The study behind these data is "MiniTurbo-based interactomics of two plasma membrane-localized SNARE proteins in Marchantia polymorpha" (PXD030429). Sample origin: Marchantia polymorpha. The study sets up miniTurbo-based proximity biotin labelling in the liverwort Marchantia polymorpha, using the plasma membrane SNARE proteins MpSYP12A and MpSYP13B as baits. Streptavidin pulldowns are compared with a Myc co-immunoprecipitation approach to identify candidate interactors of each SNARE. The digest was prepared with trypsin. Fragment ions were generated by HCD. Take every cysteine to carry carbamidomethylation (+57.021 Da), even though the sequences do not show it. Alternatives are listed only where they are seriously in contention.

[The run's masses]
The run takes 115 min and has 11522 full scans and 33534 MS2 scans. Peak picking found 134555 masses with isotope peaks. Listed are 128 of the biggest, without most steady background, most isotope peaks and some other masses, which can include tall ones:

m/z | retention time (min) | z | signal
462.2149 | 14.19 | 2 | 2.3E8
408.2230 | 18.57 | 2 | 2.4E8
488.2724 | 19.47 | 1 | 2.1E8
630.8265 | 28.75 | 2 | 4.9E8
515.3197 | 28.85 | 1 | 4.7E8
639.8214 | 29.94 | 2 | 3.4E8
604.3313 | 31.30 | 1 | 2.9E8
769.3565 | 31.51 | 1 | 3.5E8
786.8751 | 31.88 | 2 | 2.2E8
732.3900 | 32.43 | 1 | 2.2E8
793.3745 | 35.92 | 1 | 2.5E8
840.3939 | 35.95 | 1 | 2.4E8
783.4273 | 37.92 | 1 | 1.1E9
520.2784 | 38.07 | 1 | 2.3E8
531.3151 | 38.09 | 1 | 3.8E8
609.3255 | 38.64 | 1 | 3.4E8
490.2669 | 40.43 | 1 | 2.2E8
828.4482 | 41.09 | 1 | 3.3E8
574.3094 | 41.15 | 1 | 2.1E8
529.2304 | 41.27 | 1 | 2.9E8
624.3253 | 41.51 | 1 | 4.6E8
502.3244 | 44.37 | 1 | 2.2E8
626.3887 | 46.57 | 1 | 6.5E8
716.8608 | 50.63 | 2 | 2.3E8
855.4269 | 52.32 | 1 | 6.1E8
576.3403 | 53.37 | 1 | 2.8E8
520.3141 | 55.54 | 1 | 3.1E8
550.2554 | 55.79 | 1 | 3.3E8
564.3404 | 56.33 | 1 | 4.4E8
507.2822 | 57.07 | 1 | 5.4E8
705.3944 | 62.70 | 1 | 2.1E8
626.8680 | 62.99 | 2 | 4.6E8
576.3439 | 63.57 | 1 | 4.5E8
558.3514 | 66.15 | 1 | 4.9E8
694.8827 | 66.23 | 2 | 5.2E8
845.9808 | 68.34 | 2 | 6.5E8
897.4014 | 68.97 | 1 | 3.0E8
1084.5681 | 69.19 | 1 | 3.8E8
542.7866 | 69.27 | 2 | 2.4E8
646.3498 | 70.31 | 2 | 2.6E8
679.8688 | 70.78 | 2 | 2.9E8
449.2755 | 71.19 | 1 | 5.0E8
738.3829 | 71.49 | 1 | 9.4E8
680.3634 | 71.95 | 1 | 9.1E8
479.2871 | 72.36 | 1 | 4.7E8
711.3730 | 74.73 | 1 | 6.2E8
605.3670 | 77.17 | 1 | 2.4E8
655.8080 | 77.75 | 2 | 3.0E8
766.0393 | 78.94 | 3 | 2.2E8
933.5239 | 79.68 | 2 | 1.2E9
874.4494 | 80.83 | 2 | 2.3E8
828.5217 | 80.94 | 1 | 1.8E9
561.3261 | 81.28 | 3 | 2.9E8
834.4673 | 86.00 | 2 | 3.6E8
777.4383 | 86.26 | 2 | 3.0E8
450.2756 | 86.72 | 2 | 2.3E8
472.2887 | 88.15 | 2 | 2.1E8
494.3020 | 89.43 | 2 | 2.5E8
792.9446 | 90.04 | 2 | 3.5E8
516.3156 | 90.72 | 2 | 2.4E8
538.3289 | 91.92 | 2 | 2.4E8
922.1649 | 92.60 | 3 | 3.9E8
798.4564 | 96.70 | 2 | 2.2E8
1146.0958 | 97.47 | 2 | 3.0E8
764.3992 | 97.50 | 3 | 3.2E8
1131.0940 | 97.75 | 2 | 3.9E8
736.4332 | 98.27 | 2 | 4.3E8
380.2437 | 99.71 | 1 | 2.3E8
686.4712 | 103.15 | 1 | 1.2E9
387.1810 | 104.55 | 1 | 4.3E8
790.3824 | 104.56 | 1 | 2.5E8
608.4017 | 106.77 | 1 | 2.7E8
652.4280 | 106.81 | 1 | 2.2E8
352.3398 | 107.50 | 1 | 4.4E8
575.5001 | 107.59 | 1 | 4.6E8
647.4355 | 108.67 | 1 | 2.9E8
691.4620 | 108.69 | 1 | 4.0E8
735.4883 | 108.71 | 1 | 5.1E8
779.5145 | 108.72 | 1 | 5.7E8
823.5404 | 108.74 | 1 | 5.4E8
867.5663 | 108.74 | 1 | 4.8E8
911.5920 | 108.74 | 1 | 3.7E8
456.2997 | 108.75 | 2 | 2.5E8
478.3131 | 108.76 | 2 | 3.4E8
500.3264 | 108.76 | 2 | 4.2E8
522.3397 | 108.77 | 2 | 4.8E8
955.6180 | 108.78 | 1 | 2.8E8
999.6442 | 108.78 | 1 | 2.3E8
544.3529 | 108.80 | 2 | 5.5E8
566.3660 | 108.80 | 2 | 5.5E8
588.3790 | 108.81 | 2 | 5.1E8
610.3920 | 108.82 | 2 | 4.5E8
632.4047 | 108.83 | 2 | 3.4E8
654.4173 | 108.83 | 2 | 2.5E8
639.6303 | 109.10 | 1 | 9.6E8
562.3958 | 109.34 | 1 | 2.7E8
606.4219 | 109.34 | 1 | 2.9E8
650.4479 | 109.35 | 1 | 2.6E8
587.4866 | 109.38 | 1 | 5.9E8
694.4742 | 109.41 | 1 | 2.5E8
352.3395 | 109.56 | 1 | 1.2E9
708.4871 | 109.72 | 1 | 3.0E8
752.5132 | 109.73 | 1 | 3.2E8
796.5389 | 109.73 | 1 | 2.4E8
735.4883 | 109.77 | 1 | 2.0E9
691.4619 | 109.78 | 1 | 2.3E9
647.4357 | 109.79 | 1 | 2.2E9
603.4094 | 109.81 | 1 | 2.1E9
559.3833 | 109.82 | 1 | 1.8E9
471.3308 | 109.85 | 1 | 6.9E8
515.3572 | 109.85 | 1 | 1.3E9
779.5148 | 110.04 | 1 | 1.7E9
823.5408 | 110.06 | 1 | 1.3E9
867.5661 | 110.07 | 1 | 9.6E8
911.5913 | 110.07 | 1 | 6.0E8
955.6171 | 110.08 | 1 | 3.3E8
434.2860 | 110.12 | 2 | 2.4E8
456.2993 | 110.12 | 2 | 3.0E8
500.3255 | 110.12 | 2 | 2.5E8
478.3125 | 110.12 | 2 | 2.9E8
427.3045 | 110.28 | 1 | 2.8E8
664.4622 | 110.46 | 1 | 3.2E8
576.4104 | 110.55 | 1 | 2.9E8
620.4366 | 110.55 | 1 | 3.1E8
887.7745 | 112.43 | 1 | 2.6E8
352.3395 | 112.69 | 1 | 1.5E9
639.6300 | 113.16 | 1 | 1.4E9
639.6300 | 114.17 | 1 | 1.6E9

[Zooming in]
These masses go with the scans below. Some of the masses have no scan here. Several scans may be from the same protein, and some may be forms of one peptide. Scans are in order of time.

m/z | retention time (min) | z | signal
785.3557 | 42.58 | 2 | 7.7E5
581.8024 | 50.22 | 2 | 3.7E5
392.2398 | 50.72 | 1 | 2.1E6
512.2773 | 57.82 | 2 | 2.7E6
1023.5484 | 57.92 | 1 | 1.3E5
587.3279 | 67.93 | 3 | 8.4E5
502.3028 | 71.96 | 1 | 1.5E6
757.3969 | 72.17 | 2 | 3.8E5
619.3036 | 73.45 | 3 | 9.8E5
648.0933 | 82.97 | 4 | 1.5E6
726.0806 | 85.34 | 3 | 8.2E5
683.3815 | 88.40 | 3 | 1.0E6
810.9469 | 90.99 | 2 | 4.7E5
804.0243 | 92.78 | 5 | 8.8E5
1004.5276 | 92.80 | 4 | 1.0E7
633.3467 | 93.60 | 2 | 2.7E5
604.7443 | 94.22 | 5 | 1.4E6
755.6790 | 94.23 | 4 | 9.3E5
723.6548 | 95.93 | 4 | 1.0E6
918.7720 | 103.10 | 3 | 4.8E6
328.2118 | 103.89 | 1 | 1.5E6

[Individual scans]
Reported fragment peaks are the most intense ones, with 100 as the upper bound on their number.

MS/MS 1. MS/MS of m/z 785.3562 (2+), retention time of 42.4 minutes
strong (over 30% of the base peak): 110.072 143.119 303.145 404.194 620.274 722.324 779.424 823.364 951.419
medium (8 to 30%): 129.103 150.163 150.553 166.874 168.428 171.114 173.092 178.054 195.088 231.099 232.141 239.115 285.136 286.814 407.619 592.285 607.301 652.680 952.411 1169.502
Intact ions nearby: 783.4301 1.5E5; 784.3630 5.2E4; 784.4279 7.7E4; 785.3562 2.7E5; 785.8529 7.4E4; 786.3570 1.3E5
Candidates, best first:
* AVTESMQTDNNFGR: high
From: Uncharacterized protein (AXG93_815s1620, A0A176W0C1)
Annotation: y2 = 232.14; y5 = 607.30; y6 = 722.32; y7 = 823.36; y8 = 951.42; y10 = 1169.50; b2 = 171.11; a2 = 143.12

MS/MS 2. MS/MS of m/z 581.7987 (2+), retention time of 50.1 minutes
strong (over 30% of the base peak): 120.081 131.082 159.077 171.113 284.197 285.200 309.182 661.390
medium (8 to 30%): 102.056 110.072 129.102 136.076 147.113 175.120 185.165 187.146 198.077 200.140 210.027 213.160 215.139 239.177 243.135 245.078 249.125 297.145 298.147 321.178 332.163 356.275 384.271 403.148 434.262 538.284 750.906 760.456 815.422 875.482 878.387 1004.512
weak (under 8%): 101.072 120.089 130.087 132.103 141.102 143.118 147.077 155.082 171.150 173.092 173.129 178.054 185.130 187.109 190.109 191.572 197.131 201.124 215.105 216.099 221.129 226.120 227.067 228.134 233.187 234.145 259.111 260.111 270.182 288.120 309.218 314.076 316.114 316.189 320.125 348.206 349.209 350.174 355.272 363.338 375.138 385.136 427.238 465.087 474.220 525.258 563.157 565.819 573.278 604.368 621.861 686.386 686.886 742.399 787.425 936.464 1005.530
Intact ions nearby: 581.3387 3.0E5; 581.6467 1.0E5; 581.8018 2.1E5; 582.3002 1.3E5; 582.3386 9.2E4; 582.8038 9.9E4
Candidates, best first:
* SAEDVGGLISSK: fairly high
From: PCI domain-containing protein (Mp_1g05550, A0AAF6ALV2)
Annotation: y1 = 147.11; y2 = 234.15; y3 = 321.18; y4 = 434.26; y6 = 604.37; y7 = 661.39; y8 = 760.46; y9 = 875.48; y11(2+) = 538.28; b2 = 159.08; b3 = 288.12; b4 = 403.15; y1-18 = 129.10; y1-17 = 130.09; b4-18 = 385.14; a2 = 131.08; internal GGL = 228.13; internal GLI = 284.20; internal AED = 316.11; E immonium = 102.06

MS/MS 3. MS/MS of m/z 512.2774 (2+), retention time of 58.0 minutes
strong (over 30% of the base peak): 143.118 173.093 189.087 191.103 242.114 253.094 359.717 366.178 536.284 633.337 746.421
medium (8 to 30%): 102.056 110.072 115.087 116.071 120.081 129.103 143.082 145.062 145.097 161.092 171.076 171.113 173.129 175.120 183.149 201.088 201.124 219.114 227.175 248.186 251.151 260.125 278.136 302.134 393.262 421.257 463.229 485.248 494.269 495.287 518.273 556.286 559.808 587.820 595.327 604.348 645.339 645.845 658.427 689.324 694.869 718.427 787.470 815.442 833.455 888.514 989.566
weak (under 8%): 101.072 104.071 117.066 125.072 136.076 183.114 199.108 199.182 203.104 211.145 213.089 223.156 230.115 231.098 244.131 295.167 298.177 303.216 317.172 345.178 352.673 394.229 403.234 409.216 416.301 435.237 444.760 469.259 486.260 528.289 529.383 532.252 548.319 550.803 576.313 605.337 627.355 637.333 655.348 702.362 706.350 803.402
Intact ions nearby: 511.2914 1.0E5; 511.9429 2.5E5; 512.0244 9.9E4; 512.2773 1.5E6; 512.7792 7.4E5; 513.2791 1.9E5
Candidates, best first:
* GILHDPISTA: high
From: PCI domain-containing protein (Mp_1g05550, A0AAF6ALV2)
Annotation: y2 = 191.10; y3 = 278.14; b2 = 171.11; b4 = 421.26; b5 = 536.28; b6 = 633.34; b6(2+) = 317.17; b7 = 746.42; b8 = 833.46; y2-18 = 173.09; y3-18 = 260.13; b5-18 = 518.27; b8-18 = 815.44; a2 = 143.12; a4 = 393.26; a7 = 718.43; internal PIS = 298.18; internal LHD = 366.18; internal LHDP = 463.23; H immonium = 110.07

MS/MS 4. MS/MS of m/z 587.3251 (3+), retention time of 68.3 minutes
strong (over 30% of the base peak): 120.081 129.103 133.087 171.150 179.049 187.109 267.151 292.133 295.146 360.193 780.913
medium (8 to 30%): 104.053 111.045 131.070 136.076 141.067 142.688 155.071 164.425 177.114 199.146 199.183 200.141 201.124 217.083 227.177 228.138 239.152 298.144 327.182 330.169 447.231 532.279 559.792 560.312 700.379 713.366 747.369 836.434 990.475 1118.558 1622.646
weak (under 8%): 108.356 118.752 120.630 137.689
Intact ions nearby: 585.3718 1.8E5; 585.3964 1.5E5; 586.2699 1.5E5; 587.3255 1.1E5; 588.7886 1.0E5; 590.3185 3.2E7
Candidates, best first:
* VVSELLKEETVEVER picked at isotope +1: medium
From: Uncharacterized protein (AXG93_815s1620, A0A176W0C1), if the peptide is right
Annotation: y4 = 532.28; y8 = 990.48; y9 = 1118.56; y9(2+) = 559.79; y13(2+) = 780.91; b2 = 199.15; a2 = 171.15; internal SEL = 330.17

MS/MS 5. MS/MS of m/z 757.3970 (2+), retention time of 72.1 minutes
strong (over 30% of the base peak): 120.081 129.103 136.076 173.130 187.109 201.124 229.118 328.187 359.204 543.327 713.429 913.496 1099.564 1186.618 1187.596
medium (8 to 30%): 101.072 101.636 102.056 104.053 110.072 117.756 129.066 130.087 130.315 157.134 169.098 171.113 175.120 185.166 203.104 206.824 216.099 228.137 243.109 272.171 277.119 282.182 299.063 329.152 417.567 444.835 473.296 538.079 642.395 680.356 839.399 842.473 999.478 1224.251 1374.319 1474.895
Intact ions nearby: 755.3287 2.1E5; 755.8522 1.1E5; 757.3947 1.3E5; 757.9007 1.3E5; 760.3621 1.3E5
Candidates, best first:
* DLVSGEAEAVAISPR: high
From: Uncharacterized protein (AXG93_815s1620, A0A176W0C1)
Annotation: y1 = 175.12; y2 = 272.17; y3 = 359.20; y5 = 543.33; y6 = 642.40; y7 = 713.43; y8 = 842.47; y9 = 913.50; y11 = 1099.56; y12 = 1186.62; b2 = 229.12; b3 = 328.19; a2 = 201.12; internal VS-18 = 169.10; internal AV = 171.11; internal VS = 187.11; E immonium = 102.06

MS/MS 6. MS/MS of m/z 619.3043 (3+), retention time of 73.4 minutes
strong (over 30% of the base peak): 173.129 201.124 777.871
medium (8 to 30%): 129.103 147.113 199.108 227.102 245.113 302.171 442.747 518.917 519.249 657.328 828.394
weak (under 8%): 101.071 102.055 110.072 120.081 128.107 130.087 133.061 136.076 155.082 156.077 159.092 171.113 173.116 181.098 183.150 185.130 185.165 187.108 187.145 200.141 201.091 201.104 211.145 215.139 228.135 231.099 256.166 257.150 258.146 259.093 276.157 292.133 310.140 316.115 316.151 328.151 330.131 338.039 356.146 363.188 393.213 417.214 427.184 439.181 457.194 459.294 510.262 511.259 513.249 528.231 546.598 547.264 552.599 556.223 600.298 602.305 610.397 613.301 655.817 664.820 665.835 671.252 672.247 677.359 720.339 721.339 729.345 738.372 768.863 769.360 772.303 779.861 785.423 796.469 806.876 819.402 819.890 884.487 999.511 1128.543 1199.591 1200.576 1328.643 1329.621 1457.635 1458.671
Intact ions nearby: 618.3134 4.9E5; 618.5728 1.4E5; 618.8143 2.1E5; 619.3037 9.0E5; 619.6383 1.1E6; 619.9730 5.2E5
Candidates, best first:
* SITPEEAEDVKFFSEK: high
From: Uncharacterized protein (AXG93_815s1620, A0A176W0C1)
Annotation: y1 = 147.11; y2 = 276.16; y3 = 363.19; y4 = 510.26; y5 = 657.33; y6 = 785.42; y6(2+) = 393.21; y7 = 884.49; y7(2+) = 442.75; y8 = 999.51; y9 = 1128.54; y11 = 1328.64; y11(2+) = 664.82; y12(2+) = 729.35; y13(2+) = 777.87; y13(3+) = 518.92; y14(2+) = 828.39; y14(3+) = 552.60; b2 = 201.12; b3 = 302.17; b11 = 1199.59; b11(2+) = 600.30; y1-18 = 129.10; y1-17 = 130.09; y2-18 = 258.15; y11-18(2+) = 655.82; y12-18(2+) = 720.34; y13-18(2+) = 768.86; y13-17(2+) = 769.36; y14-17(2+) = 819.89; b12-17 = 1329.62; a2 = 173.13; precursor-18(3+) = 613.30; internal TP-28 = 171.11; internal TP-18 = 181.10; internal IT-28 = 187.15; internal TP = 199.11; internal IT = 215.14; internal PE = 227.10; internal EE-28 = 231.10; internal EE = 259.09; internal TPE-18 = 310.14; internal AED = 316.12; internal TPE = 328.15; internal EEA = 330.13; internal PEE = 356.15; internal PEEA = 427.18; internal TPEE = 457.19; internal PEEAE = 556.22; internal PEEAED = 671.25; E immonium = 102.06; F immonium = 120.08; y13(3+) iso1 = 519.25

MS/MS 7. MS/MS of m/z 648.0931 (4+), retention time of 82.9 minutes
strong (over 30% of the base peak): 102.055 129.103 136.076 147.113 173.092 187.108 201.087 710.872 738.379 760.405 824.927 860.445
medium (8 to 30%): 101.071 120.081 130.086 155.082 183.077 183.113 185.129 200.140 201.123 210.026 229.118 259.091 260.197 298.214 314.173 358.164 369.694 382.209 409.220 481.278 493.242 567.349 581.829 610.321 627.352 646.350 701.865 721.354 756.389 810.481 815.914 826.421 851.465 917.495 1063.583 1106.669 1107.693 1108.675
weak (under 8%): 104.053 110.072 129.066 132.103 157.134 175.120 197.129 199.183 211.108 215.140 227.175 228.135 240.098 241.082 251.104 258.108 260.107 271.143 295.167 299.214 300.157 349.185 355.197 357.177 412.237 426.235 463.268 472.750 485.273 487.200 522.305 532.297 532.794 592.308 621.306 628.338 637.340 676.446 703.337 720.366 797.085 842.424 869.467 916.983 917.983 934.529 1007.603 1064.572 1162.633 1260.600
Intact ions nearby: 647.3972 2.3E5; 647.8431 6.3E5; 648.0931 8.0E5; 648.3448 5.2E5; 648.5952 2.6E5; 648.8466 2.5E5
Candidates, best first:
* EAAKVEQIAEVEEVEEERFLIK picked at isotope +1: high
From: Uncharacterized protein (AXG93_815s1620, A0A176W0C1)
Annotation: y1 = 147.11; y2 = 260.20; y5 = 676.45; y7 = 934.53; y8 = 1063.58; y8(2+) = 532.30; y8(3+) = 355.20; y9 = 1162.63; y9(2+) = 581.83; y10(2+) = 646.35; y11(2+) = 710.87; y12(2+) = 760.41; y13(2+) = 824.93; y14(2+) = 860.45; y15(2+) = 916.98; b2 = 201.09; b6 = 628.34; b7 = 756.39; b8 = 869.47; y1-18 = 129.10; y1-17 = 130.09; y7-17 = 917.50; y10-18(2+) = 637.34; y11-18(2+) = 701.87; y13-18(2+) = 815.91; b2-18 = 183.08; b4-18 = 382.21; b5-18 = 481.28; b6-18 = 610.32; b7-18 = 738.38; b7-18(2+) = 369.69; b8-18 = 851.47; b8-18(2+) = 426.24; a1 = 102.06; a2 = 173.09; internal IA-28 = 157.13; internal IA = 185.13; internal LI-28 = 199.18; internal AK = 200.14; internal VE-28 = 201.12; internal VE-18 = 211.11; internal LI = 227.18; internal VE = 229.12; internal EQ-18 = 240.10; internal EE-18 = 241.08; internal EQ = 258.11; internal EE = 259.09; internal AEV = 300.16; internal IAE = 314.17; internal VEQ = 357.18; internal EVE = 358.16; internal KVEQ = 485.27; internal EVEE = 487.20; Q immonium = 101.07; F immonium = 120.08; y8(2+) iso1 = 532.79

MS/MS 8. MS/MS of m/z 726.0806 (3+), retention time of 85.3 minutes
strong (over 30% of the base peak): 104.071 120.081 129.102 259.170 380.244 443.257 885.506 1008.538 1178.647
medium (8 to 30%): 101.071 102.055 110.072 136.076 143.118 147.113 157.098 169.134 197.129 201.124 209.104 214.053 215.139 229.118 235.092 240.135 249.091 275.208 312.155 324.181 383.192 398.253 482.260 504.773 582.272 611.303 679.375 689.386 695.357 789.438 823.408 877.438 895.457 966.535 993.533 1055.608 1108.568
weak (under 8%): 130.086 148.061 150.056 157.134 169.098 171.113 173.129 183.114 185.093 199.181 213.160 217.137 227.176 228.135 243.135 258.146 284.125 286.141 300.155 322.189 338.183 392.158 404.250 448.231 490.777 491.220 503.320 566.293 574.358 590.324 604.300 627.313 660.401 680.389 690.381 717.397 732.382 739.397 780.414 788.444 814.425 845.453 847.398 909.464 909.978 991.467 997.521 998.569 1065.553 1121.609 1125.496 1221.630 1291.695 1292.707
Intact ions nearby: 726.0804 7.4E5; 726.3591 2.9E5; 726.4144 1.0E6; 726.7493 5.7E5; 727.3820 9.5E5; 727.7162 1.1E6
Candidates, best first:
* VEISHISELIGLPVDAVEKK: high
From: PCI domain-containing protein (Mp_1g05550, A0AAF6ALV2)
Annotation: y1 = 147.11; y2 = 275.21; y3 = 404.25; y4 = 503.32; y5 = 574.36; y6 = 689.39; y7 = 788.44; y8 = 885.51; y8(2+) = 443.26; y10 = 1055.61; b2 = 229.12; b5 = 566.29; b6 = 679.38; b8 = 895.46; b8(2+) = 448.23; b9 = 1008.54; b9(2+) = 504.77; b10 = 1121.61; b11 = 1178.65; y1-18 = 129.10; y1-17 = 130.09; b8-18 = 877.44; a2 = 201.12; internal VDA = 286.14; internal AVE = 300.16; internal PVD = 312.16; internal ISH = 338.18; internal PVDA = 383.19; internal PVDAV = 482.26; internal PVDAVE = 611.30; E immonium = 102.06; H immonium = 110.07

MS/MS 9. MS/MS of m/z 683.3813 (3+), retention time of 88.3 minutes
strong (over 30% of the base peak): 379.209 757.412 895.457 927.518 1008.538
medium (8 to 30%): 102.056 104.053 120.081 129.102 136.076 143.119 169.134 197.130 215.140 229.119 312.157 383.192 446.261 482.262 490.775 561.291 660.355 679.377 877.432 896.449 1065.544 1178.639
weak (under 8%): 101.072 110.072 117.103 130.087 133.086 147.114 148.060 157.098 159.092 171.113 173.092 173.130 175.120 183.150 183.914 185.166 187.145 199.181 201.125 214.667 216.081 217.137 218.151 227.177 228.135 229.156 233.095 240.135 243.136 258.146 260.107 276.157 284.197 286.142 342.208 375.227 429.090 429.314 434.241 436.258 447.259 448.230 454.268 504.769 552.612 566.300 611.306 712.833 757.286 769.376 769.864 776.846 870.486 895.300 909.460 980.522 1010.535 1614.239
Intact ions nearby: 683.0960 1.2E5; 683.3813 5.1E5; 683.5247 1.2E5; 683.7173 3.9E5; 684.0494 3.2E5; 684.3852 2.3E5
Against scan 8, the neutral mass is about 128.10 Da lighter. The peaks in common include scan 8's b5, b6, b8, b8(2+), b9, b9(2+), b11 and y1. Moved by the same mass: that scan's y3 to 276.16 (y2 here), y4 to 375.23 (y3 here), y5 to 446.26 (y4 here), y6 to 561.29 (y5 here), y7 to 660.36 (y6 here).
Candidates, best first:
* VEISHISELIGLPVDAVEK: high
From: PCI domain-containing protein (Mp_1g05550, A0AAF6ALV2)
Annotation: y1 = 147.11; y2 = 276.16; y3 = 375.23; y4 = 446.26; y5 = 561.29; y6 = 660.36; y7 = 757.41; y7(2+) = 379.21; y8 = 870.49; y9 = 927.52; b2 = 229.12; b3 = 342.21; b5 = 566.30; b6 = 679.38; b8 = 895.46; b8(2+) = 448.23; b9 = 1008.54; b9(2+) = 504.77; b11 = 1178.64; y1-18 = 129.10; y1-17 = 130.09; y2-18 = 258.15; b8-18 = 877.43; a2 = 201.13; internal IG-28 = 143.12; internal PV-28 = 169.13; internal IG = 171.11; internal PV = 197.13; internal LI-28 = 199.18; internal EI-28 = 215.14; internal LI = 227.18; internal EI = 243.14; internal LIG = 284.20; internal VDA = 286.14; internal PVD = 312.16; internal PVDA = 383.19; internal PVDAV = 482.26; internal PVDAVE = 611.31; E immonium = 102.06; H immonium = 110.07

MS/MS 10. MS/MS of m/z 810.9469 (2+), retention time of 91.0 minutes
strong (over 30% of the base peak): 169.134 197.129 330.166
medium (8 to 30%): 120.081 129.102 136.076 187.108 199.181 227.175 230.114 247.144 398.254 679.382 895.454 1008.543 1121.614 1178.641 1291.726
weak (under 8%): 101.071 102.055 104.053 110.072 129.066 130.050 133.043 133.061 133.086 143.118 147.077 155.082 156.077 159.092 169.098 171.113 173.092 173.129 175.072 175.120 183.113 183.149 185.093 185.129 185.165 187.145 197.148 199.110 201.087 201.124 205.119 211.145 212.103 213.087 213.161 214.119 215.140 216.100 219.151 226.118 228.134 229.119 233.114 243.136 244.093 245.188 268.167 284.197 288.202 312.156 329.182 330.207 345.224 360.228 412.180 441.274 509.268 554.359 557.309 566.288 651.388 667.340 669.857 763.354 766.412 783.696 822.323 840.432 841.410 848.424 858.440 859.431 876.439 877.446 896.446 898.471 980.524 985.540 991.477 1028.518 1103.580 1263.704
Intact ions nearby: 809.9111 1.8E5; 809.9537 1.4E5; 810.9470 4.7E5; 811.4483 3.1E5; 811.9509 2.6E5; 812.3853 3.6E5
Compared with scan 9, the neutral mass is about 427.24 Da lighter. Recurring here: scan 9's b2, b5, b6, b8, b9 and b11. Moved by the same mass: that scan's y6 to 233.11 (y2 here), y7 to 330.17 (y3 here).
Candidates, best first:
* VEISHISELIGLPVD: high
From: PCI domain-containing protein (Mp_1g05550, A0AAF6ALV2)
Annotation: y2 = 233.11; y3 = 330.17; b2 = 229.12; b5 = 566.29; b6 = 679.38; b7 = 766.41; b8 = 895.45; b9 = 1008.54; b10 = 1121.61; b11 = 1178.64; b12 = 1291.73; y3-18 = 312.16; b8-18 = 877.45; a2 = 201.12; a6 = 651.39; internal GLP = 268.17; internal LIG = 284.20; E immonium = 102.06; H immonium = 110.07

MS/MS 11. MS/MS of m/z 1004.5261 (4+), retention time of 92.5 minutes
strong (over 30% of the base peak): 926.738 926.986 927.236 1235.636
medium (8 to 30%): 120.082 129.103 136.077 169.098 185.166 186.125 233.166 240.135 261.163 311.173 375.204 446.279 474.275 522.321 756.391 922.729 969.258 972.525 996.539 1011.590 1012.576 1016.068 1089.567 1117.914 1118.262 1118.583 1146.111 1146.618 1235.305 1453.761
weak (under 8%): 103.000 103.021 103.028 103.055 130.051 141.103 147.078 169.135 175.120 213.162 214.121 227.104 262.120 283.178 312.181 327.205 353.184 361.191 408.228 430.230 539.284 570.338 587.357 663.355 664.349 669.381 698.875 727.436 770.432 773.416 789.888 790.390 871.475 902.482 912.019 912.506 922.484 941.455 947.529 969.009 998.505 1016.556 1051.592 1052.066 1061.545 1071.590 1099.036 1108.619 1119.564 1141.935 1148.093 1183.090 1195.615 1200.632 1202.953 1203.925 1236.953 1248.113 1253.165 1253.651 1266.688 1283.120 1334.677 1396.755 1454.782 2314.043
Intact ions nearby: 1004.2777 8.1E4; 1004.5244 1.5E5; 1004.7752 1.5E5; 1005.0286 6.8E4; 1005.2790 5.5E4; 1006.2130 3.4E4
Candidates, best first:
* AAPAPPSAPSTSYNATSEVLAHAIEIQEAKPEEAIAILR picked at isotope +1: medium
* AAPAPPSAPSTSYN[Deamidated]ATSEVLAHAIEIQEAKPEEAIAILR: very low
A deamidated peptide is hard to tell from a heavier isotope of the unmodified one.
From: PCI domain-containing protein (Mp_1g05550, A0AAF6ALV2)
Annotation for the leading candidate: y1 = 175.12; y9 = 1011.59; y10(2+) = 570.34; y16(2+) = 912.02; y17(2+) = 947.53; y18(2+) = 1016.07; y19(2+) = 1051.59; y31(3+) = 1117.91; y34(3+) = 1202.95; y35(3+) = 1235.31; b3 = 240.14; b4 = 311.17; b5 = 408.23; b8 = 663.36; a4 = 283.18; Y immonium = 136.08; y35(3+) iso1 = 1235.64

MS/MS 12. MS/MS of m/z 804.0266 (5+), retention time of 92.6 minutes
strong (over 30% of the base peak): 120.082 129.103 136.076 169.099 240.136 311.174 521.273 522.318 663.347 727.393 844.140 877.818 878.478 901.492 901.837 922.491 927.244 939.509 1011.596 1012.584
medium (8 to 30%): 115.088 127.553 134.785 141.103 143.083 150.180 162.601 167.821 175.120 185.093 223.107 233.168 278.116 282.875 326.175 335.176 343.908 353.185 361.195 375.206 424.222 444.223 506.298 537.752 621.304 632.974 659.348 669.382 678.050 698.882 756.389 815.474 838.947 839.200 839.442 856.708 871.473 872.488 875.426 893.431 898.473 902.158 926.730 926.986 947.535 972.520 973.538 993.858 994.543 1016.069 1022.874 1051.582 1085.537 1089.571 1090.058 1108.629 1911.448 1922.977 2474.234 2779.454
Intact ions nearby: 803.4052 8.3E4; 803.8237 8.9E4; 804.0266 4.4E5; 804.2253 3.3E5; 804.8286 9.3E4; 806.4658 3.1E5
Candidates, best first:
* AAPAPPSAPSTSYNATSEVLAHAIEIQEAKPEEAIAILR picked at isotope +2: fairly high
From: PCI domain-containing protein (Mp_1g05550, A0AAF6ALV2)
Annotation: y1 = 175.12; y9 = 1011.60; y9(2+) = 506.30; y17(2+) = 947.54; y18(2+) = 1016.07; y19(2+) = 1051.58; y23(3+) = 844.14; y24(3+) = 877.82; y25(3+) = 901.49; y26(3+) = 939.51; y27(3+) = 993.86; y28(3+) = 1022.87; b2 = 143.08; b3 = 240.14; b4 = 311.17; b8 = 663.35; y9-17 = 994.54; b38-18(2+) = 1911.45; a2 = 115.09; internal APPS = 353.19; internal PAPPSA = 521.27; Y immonium = 136.08

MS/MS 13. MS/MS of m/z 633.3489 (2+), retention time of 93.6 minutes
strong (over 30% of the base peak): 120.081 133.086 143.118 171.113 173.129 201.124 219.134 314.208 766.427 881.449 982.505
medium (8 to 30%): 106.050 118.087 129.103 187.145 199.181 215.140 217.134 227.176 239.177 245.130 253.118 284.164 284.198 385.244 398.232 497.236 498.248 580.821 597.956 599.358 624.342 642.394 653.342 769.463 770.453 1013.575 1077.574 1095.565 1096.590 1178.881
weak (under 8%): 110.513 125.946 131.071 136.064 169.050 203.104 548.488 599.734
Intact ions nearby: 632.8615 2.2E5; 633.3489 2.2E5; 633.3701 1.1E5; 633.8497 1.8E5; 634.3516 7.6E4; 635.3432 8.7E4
Candidates, best first:
* GLLTDLRPFFS: high
From: PCI domain-containing protein (Mp_1g05550, A0AAF6ALV2)
Annotation: y1 = 106.05; y2 = 253.12; y4 = 497.24; y5 = 653.34; y6 = 766.43; y7 = 881.45; y8 = 982.51; y9 = 1095.57; b2 = 171.11; b3 = 284.20; b4 = 385.24; b7 = 769.46; b9 = 1013.58; b10(2+) = 580.82; y9-18 = 1077.57; a2 = 143.12; precursor-18(2+) = 624.34; internal LT-28 = 187.15; internal LL-28 = 199.18; internal LT = 215.14; internal PF-28 = 217.13; internal LL = 227.18; internal PF = 245.13; F immonium = 120.08

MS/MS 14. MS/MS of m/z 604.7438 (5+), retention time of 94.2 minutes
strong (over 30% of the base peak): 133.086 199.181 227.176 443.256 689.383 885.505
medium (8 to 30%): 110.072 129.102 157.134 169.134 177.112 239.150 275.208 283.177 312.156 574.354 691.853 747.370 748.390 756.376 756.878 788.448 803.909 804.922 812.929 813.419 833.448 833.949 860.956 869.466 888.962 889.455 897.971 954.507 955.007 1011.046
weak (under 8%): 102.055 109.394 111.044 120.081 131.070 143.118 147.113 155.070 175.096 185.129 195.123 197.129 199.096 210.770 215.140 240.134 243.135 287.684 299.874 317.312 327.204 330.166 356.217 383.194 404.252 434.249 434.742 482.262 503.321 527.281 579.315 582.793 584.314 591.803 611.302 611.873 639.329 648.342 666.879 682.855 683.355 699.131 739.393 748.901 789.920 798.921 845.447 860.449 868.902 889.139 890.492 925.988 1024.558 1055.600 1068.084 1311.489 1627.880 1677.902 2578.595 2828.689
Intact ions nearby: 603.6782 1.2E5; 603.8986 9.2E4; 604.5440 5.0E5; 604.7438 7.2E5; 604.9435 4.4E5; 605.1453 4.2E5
Candidates, best first:
* LIEPFSRVEISHISELIGLPVDAVEKK picked at isotope +1: high
From: PCI domain-containing protein (Mp_1g05550, A0AAF6ALV2)
Annotation: y1 = 147.11; y2 = 275.21; y3 = 404.25; y4 = 503.32; y5 = 574.35; y5(2+) = 287.68; y6 = 689.38; y7 = 788.45; y8 = 885.51; y8(2+) = 443.26; y10 = 1055.60; b2 = 227.18; b3 = 356.22; b15(2+) = 869.47; b16(2+) = 925.99; b18(2+) = 1011.05; y1-18 = 129.10; y8-18(2+) = 434.25; y8-17(2+) = 434.74; b9-18(2+) = 527.28; b10-17(2+) = 584.31; b15-18(2+) = 860.45; b15-17(2+) = 860.96; a2 = 199.18; internal PV-28 = 169.13; internal PV = 197.13; internal IE-28 = 215.14; internal IE = 243.14; internal PVD = 312.16; internal EIS = 330.17; internal PVDA = 383.19; internal PVDAV = 482.26; internal PVDAVE = 611.30; E immonium = 102.06; H immonium = 110.07; F immonium = 120.08

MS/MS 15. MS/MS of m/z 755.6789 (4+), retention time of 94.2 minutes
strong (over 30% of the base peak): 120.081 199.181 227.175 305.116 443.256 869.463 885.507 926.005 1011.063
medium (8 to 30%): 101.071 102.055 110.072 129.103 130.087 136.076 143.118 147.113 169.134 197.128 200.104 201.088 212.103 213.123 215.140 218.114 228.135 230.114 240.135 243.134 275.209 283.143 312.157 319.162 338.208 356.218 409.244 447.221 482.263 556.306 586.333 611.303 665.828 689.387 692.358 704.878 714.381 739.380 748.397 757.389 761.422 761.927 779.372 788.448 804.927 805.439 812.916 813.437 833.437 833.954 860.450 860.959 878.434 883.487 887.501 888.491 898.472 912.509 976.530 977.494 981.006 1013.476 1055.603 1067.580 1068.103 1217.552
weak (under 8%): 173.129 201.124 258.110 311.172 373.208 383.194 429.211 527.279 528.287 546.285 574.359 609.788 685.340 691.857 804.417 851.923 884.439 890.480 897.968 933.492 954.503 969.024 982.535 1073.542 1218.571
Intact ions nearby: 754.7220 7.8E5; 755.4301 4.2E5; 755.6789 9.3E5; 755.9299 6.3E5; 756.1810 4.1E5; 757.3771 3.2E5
Candidates, best first:
* LIEPFSRVEISHISELIGLPVDAVEKK picked at isotope +1: high
From: PCI domain-containing protein (Mp_1g05550, A0AAF6ALV2)
Annotation: y1 = 147.11; y2 = 275.21; y5 = 574.36; y6 = 689.39; y7 = 788.45; y8 = 885.51; y8(2+) = 443.26; y10 = 1055.60; y24(3+) = 888.49; b2 = 227.18; b3 = 356.22; b12(2+) = 704.88; b13(2+) = 761.42; b14(2+) = 804.93; b15(2+) = 869.46; b16(2+) = 926.01; b17(2+) = 982.54; b18(2+) = 1011.06; b19(2+) = 1067.58; y1-18 = 129.10; y1-17 = 130.09; b3-18 = 338.21; b15-18(2+) = 860.45; b15-17(2+) = 860.96; a2 = 199.18; internal PV-28 = 169.13; internal IS-28 = 173.13; internal PV = 197.13; internal IS = 201.12; internal IE-28 = 215.14; internal IE = 243.13; internal PVD = 312.16; internal PVDA = 383.19; internal PVDAV = 482.26; internal PVDAVE = 611.30; E immonium = 102.06; H immonium = 110.07; F immonium = 120.08; b13(2+) iso1 = 761.93

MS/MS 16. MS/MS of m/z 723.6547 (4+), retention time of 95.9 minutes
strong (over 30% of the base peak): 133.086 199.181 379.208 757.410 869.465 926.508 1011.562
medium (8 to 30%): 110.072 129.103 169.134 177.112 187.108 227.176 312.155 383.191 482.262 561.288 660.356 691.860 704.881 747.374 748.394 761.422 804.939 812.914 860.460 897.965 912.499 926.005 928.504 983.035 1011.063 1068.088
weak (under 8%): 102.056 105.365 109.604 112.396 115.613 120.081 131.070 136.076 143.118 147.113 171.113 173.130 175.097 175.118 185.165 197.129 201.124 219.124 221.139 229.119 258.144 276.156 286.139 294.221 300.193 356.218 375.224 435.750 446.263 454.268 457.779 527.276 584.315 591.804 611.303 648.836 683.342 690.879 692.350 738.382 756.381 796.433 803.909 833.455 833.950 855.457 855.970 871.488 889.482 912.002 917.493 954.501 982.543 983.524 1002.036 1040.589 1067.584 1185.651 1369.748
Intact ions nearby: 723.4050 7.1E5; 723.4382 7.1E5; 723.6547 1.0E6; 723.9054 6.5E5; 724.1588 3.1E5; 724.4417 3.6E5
Candidates, best first:
* LIEPFSRVEISHISELIGLPVDAVEK picked at isotope +1: high
From: PCI domain-containing protein (Mp_1g05550, A0AAF6ALV2)
Annotation: y1 = 147.11; y2 = 276.16; y3 = 375.22; y4 = 446.26; y5 = 561.29; y6 = 660.36; y7 = 757.41; y7(2+) = 379.21; y8(2+) = 435.75; y10 = 1040.59; y13 = 1369.75; y25(3+) = 926.51; b2 = 227.18; b3 = 356.22; b12(2+) = 704.88; b13(2+) = 761.42; b14(2+) = 804.94; b15(2+) = 869.47; b16(2+) = 926.01; b17(2+) = 982.54; b18(2+) = 1011.06; b19(2+) = 1067.58; y1-18 = 129.10; y2-18 = 258.14; b10-17(2+) = 584.32; b14-17(2+) = 796.43; b15-18(2+) = 860.46; b16-17(2+) = 917.49; b18-18(2+) = 1002.04; a2 = 199.18; internal IG-28 = 143.12; internal PV-28 = 169.13; internal IG = 171.11; internal IS-28 = 173.13; internal PV = 197.13; internal IS = 201.12; internal VE = 229.12; internal VDA = 286.14; internal PVD = 312.16; internal PVDA = 383.19; internal PVDAV = 482.26; internal PVDAVE = 611.30; E immonium = 102.06; H immonium = 110.07; F immonium = 120.08; b18(2+) iso1 = 1011.56; b19(2+) iso1 = 1068.09

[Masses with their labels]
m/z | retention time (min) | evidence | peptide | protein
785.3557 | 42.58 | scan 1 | AVTESMQTDNNFGR | Uncharacterized protein (A0A176W0C1)
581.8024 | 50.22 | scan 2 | SAEDVGGLISSK | PCI domain-containing protein (A0AAF6ALV2)
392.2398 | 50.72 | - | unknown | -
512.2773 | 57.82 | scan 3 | GILHDPISTA | PCI domain-containing protein (A0AAF6ALV2)
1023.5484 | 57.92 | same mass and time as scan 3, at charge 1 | GILHDPISTA | PCI domain-containing protein (A0AAF6ALV2)
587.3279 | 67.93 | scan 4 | VVSELLKEETVEVER picked at isotope +1 (uncertain) | Uncharacterized protein (A0A176W0C1), if the peptide is right
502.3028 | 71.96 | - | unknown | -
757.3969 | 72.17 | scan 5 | DLVSGEAEAVAISPR | Uncharacterized protein (A0A176W0C1)
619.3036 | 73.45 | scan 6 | SITPEEAEDVKFFSEK | Uncharacterized protein (A0A176W0C1)
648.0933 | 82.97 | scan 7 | EAAKVEQIAEVEEVEEERFLIK picked at isotope +1 | Uncharacterized protein (A0A176W0C1)
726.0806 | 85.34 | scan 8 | VEISHISELIGLPVDAVEKK | PCI domain-containing protein (A0AAF6ALV2)
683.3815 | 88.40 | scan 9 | VEISHISELIGLPVDAVEK | PCI domain-containing protein (A0AAF6ALV2)
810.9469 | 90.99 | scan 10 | VEISHISELIGLPVD | PCI domain-containing protein (A0AAF6ALV2)
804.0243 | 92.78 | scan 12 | AAPAPPSAPSTSYNATSEVLAHAIEIQEAKPEEAIAILR picked at isotope +2 | PCI domain-containing protein (A0AAF6ALV2)
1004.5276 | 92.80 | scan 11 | AAPAPPSAPSTSYNATSEVLAHAIEIQEAKPEEAIAILR picked at isotope +1 (uncertain) | PCI domain-containing protein (A0AAF6ALV2)
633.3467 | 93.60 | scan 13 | GLLTDLRPFFS | PCI domain-containing protein (A0AAF6ALV2)
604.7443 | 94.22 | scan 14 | LIEPFSRVEISHISELIGLPVDAVEKK picked at isotope +1 | PCI domain-containing protein (A0AAF6ALV2)
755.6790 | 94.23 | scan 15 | LIEPFSRVEISHISELIGLPVDAVEKK picked at isotope +1 | PCI domain-containing protein (A0AAF6ALV2)
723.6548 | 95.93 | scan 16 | LIEPFSRVEISHISELIGLPVDAVEK picked at isotope +1 | PCI domain-containing protein (A0AAF6ALV2)
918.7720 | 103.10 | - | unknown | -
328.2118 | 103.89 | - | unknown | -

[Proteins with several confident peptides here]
- Scans 1, 5, 6 and 7: 4 peptides of Uncharacterized protein (AXG93_815s1620, A0A176W0C1). These scans cover residues 20-33, 282-303, 415-430 and 576-590 of its 973 residues. Scan 4 may belong here too.
- Scans 2, 3, 8, 9, 10, 11, 12, 13, 14, 15 and 16: 9 peptides of PCI domain-containing protein (Mp_1g05550, A0AAF6ALV2). These scans cover residues 28-76, 104-114, 298-309 and 373-399 of its 458 residues.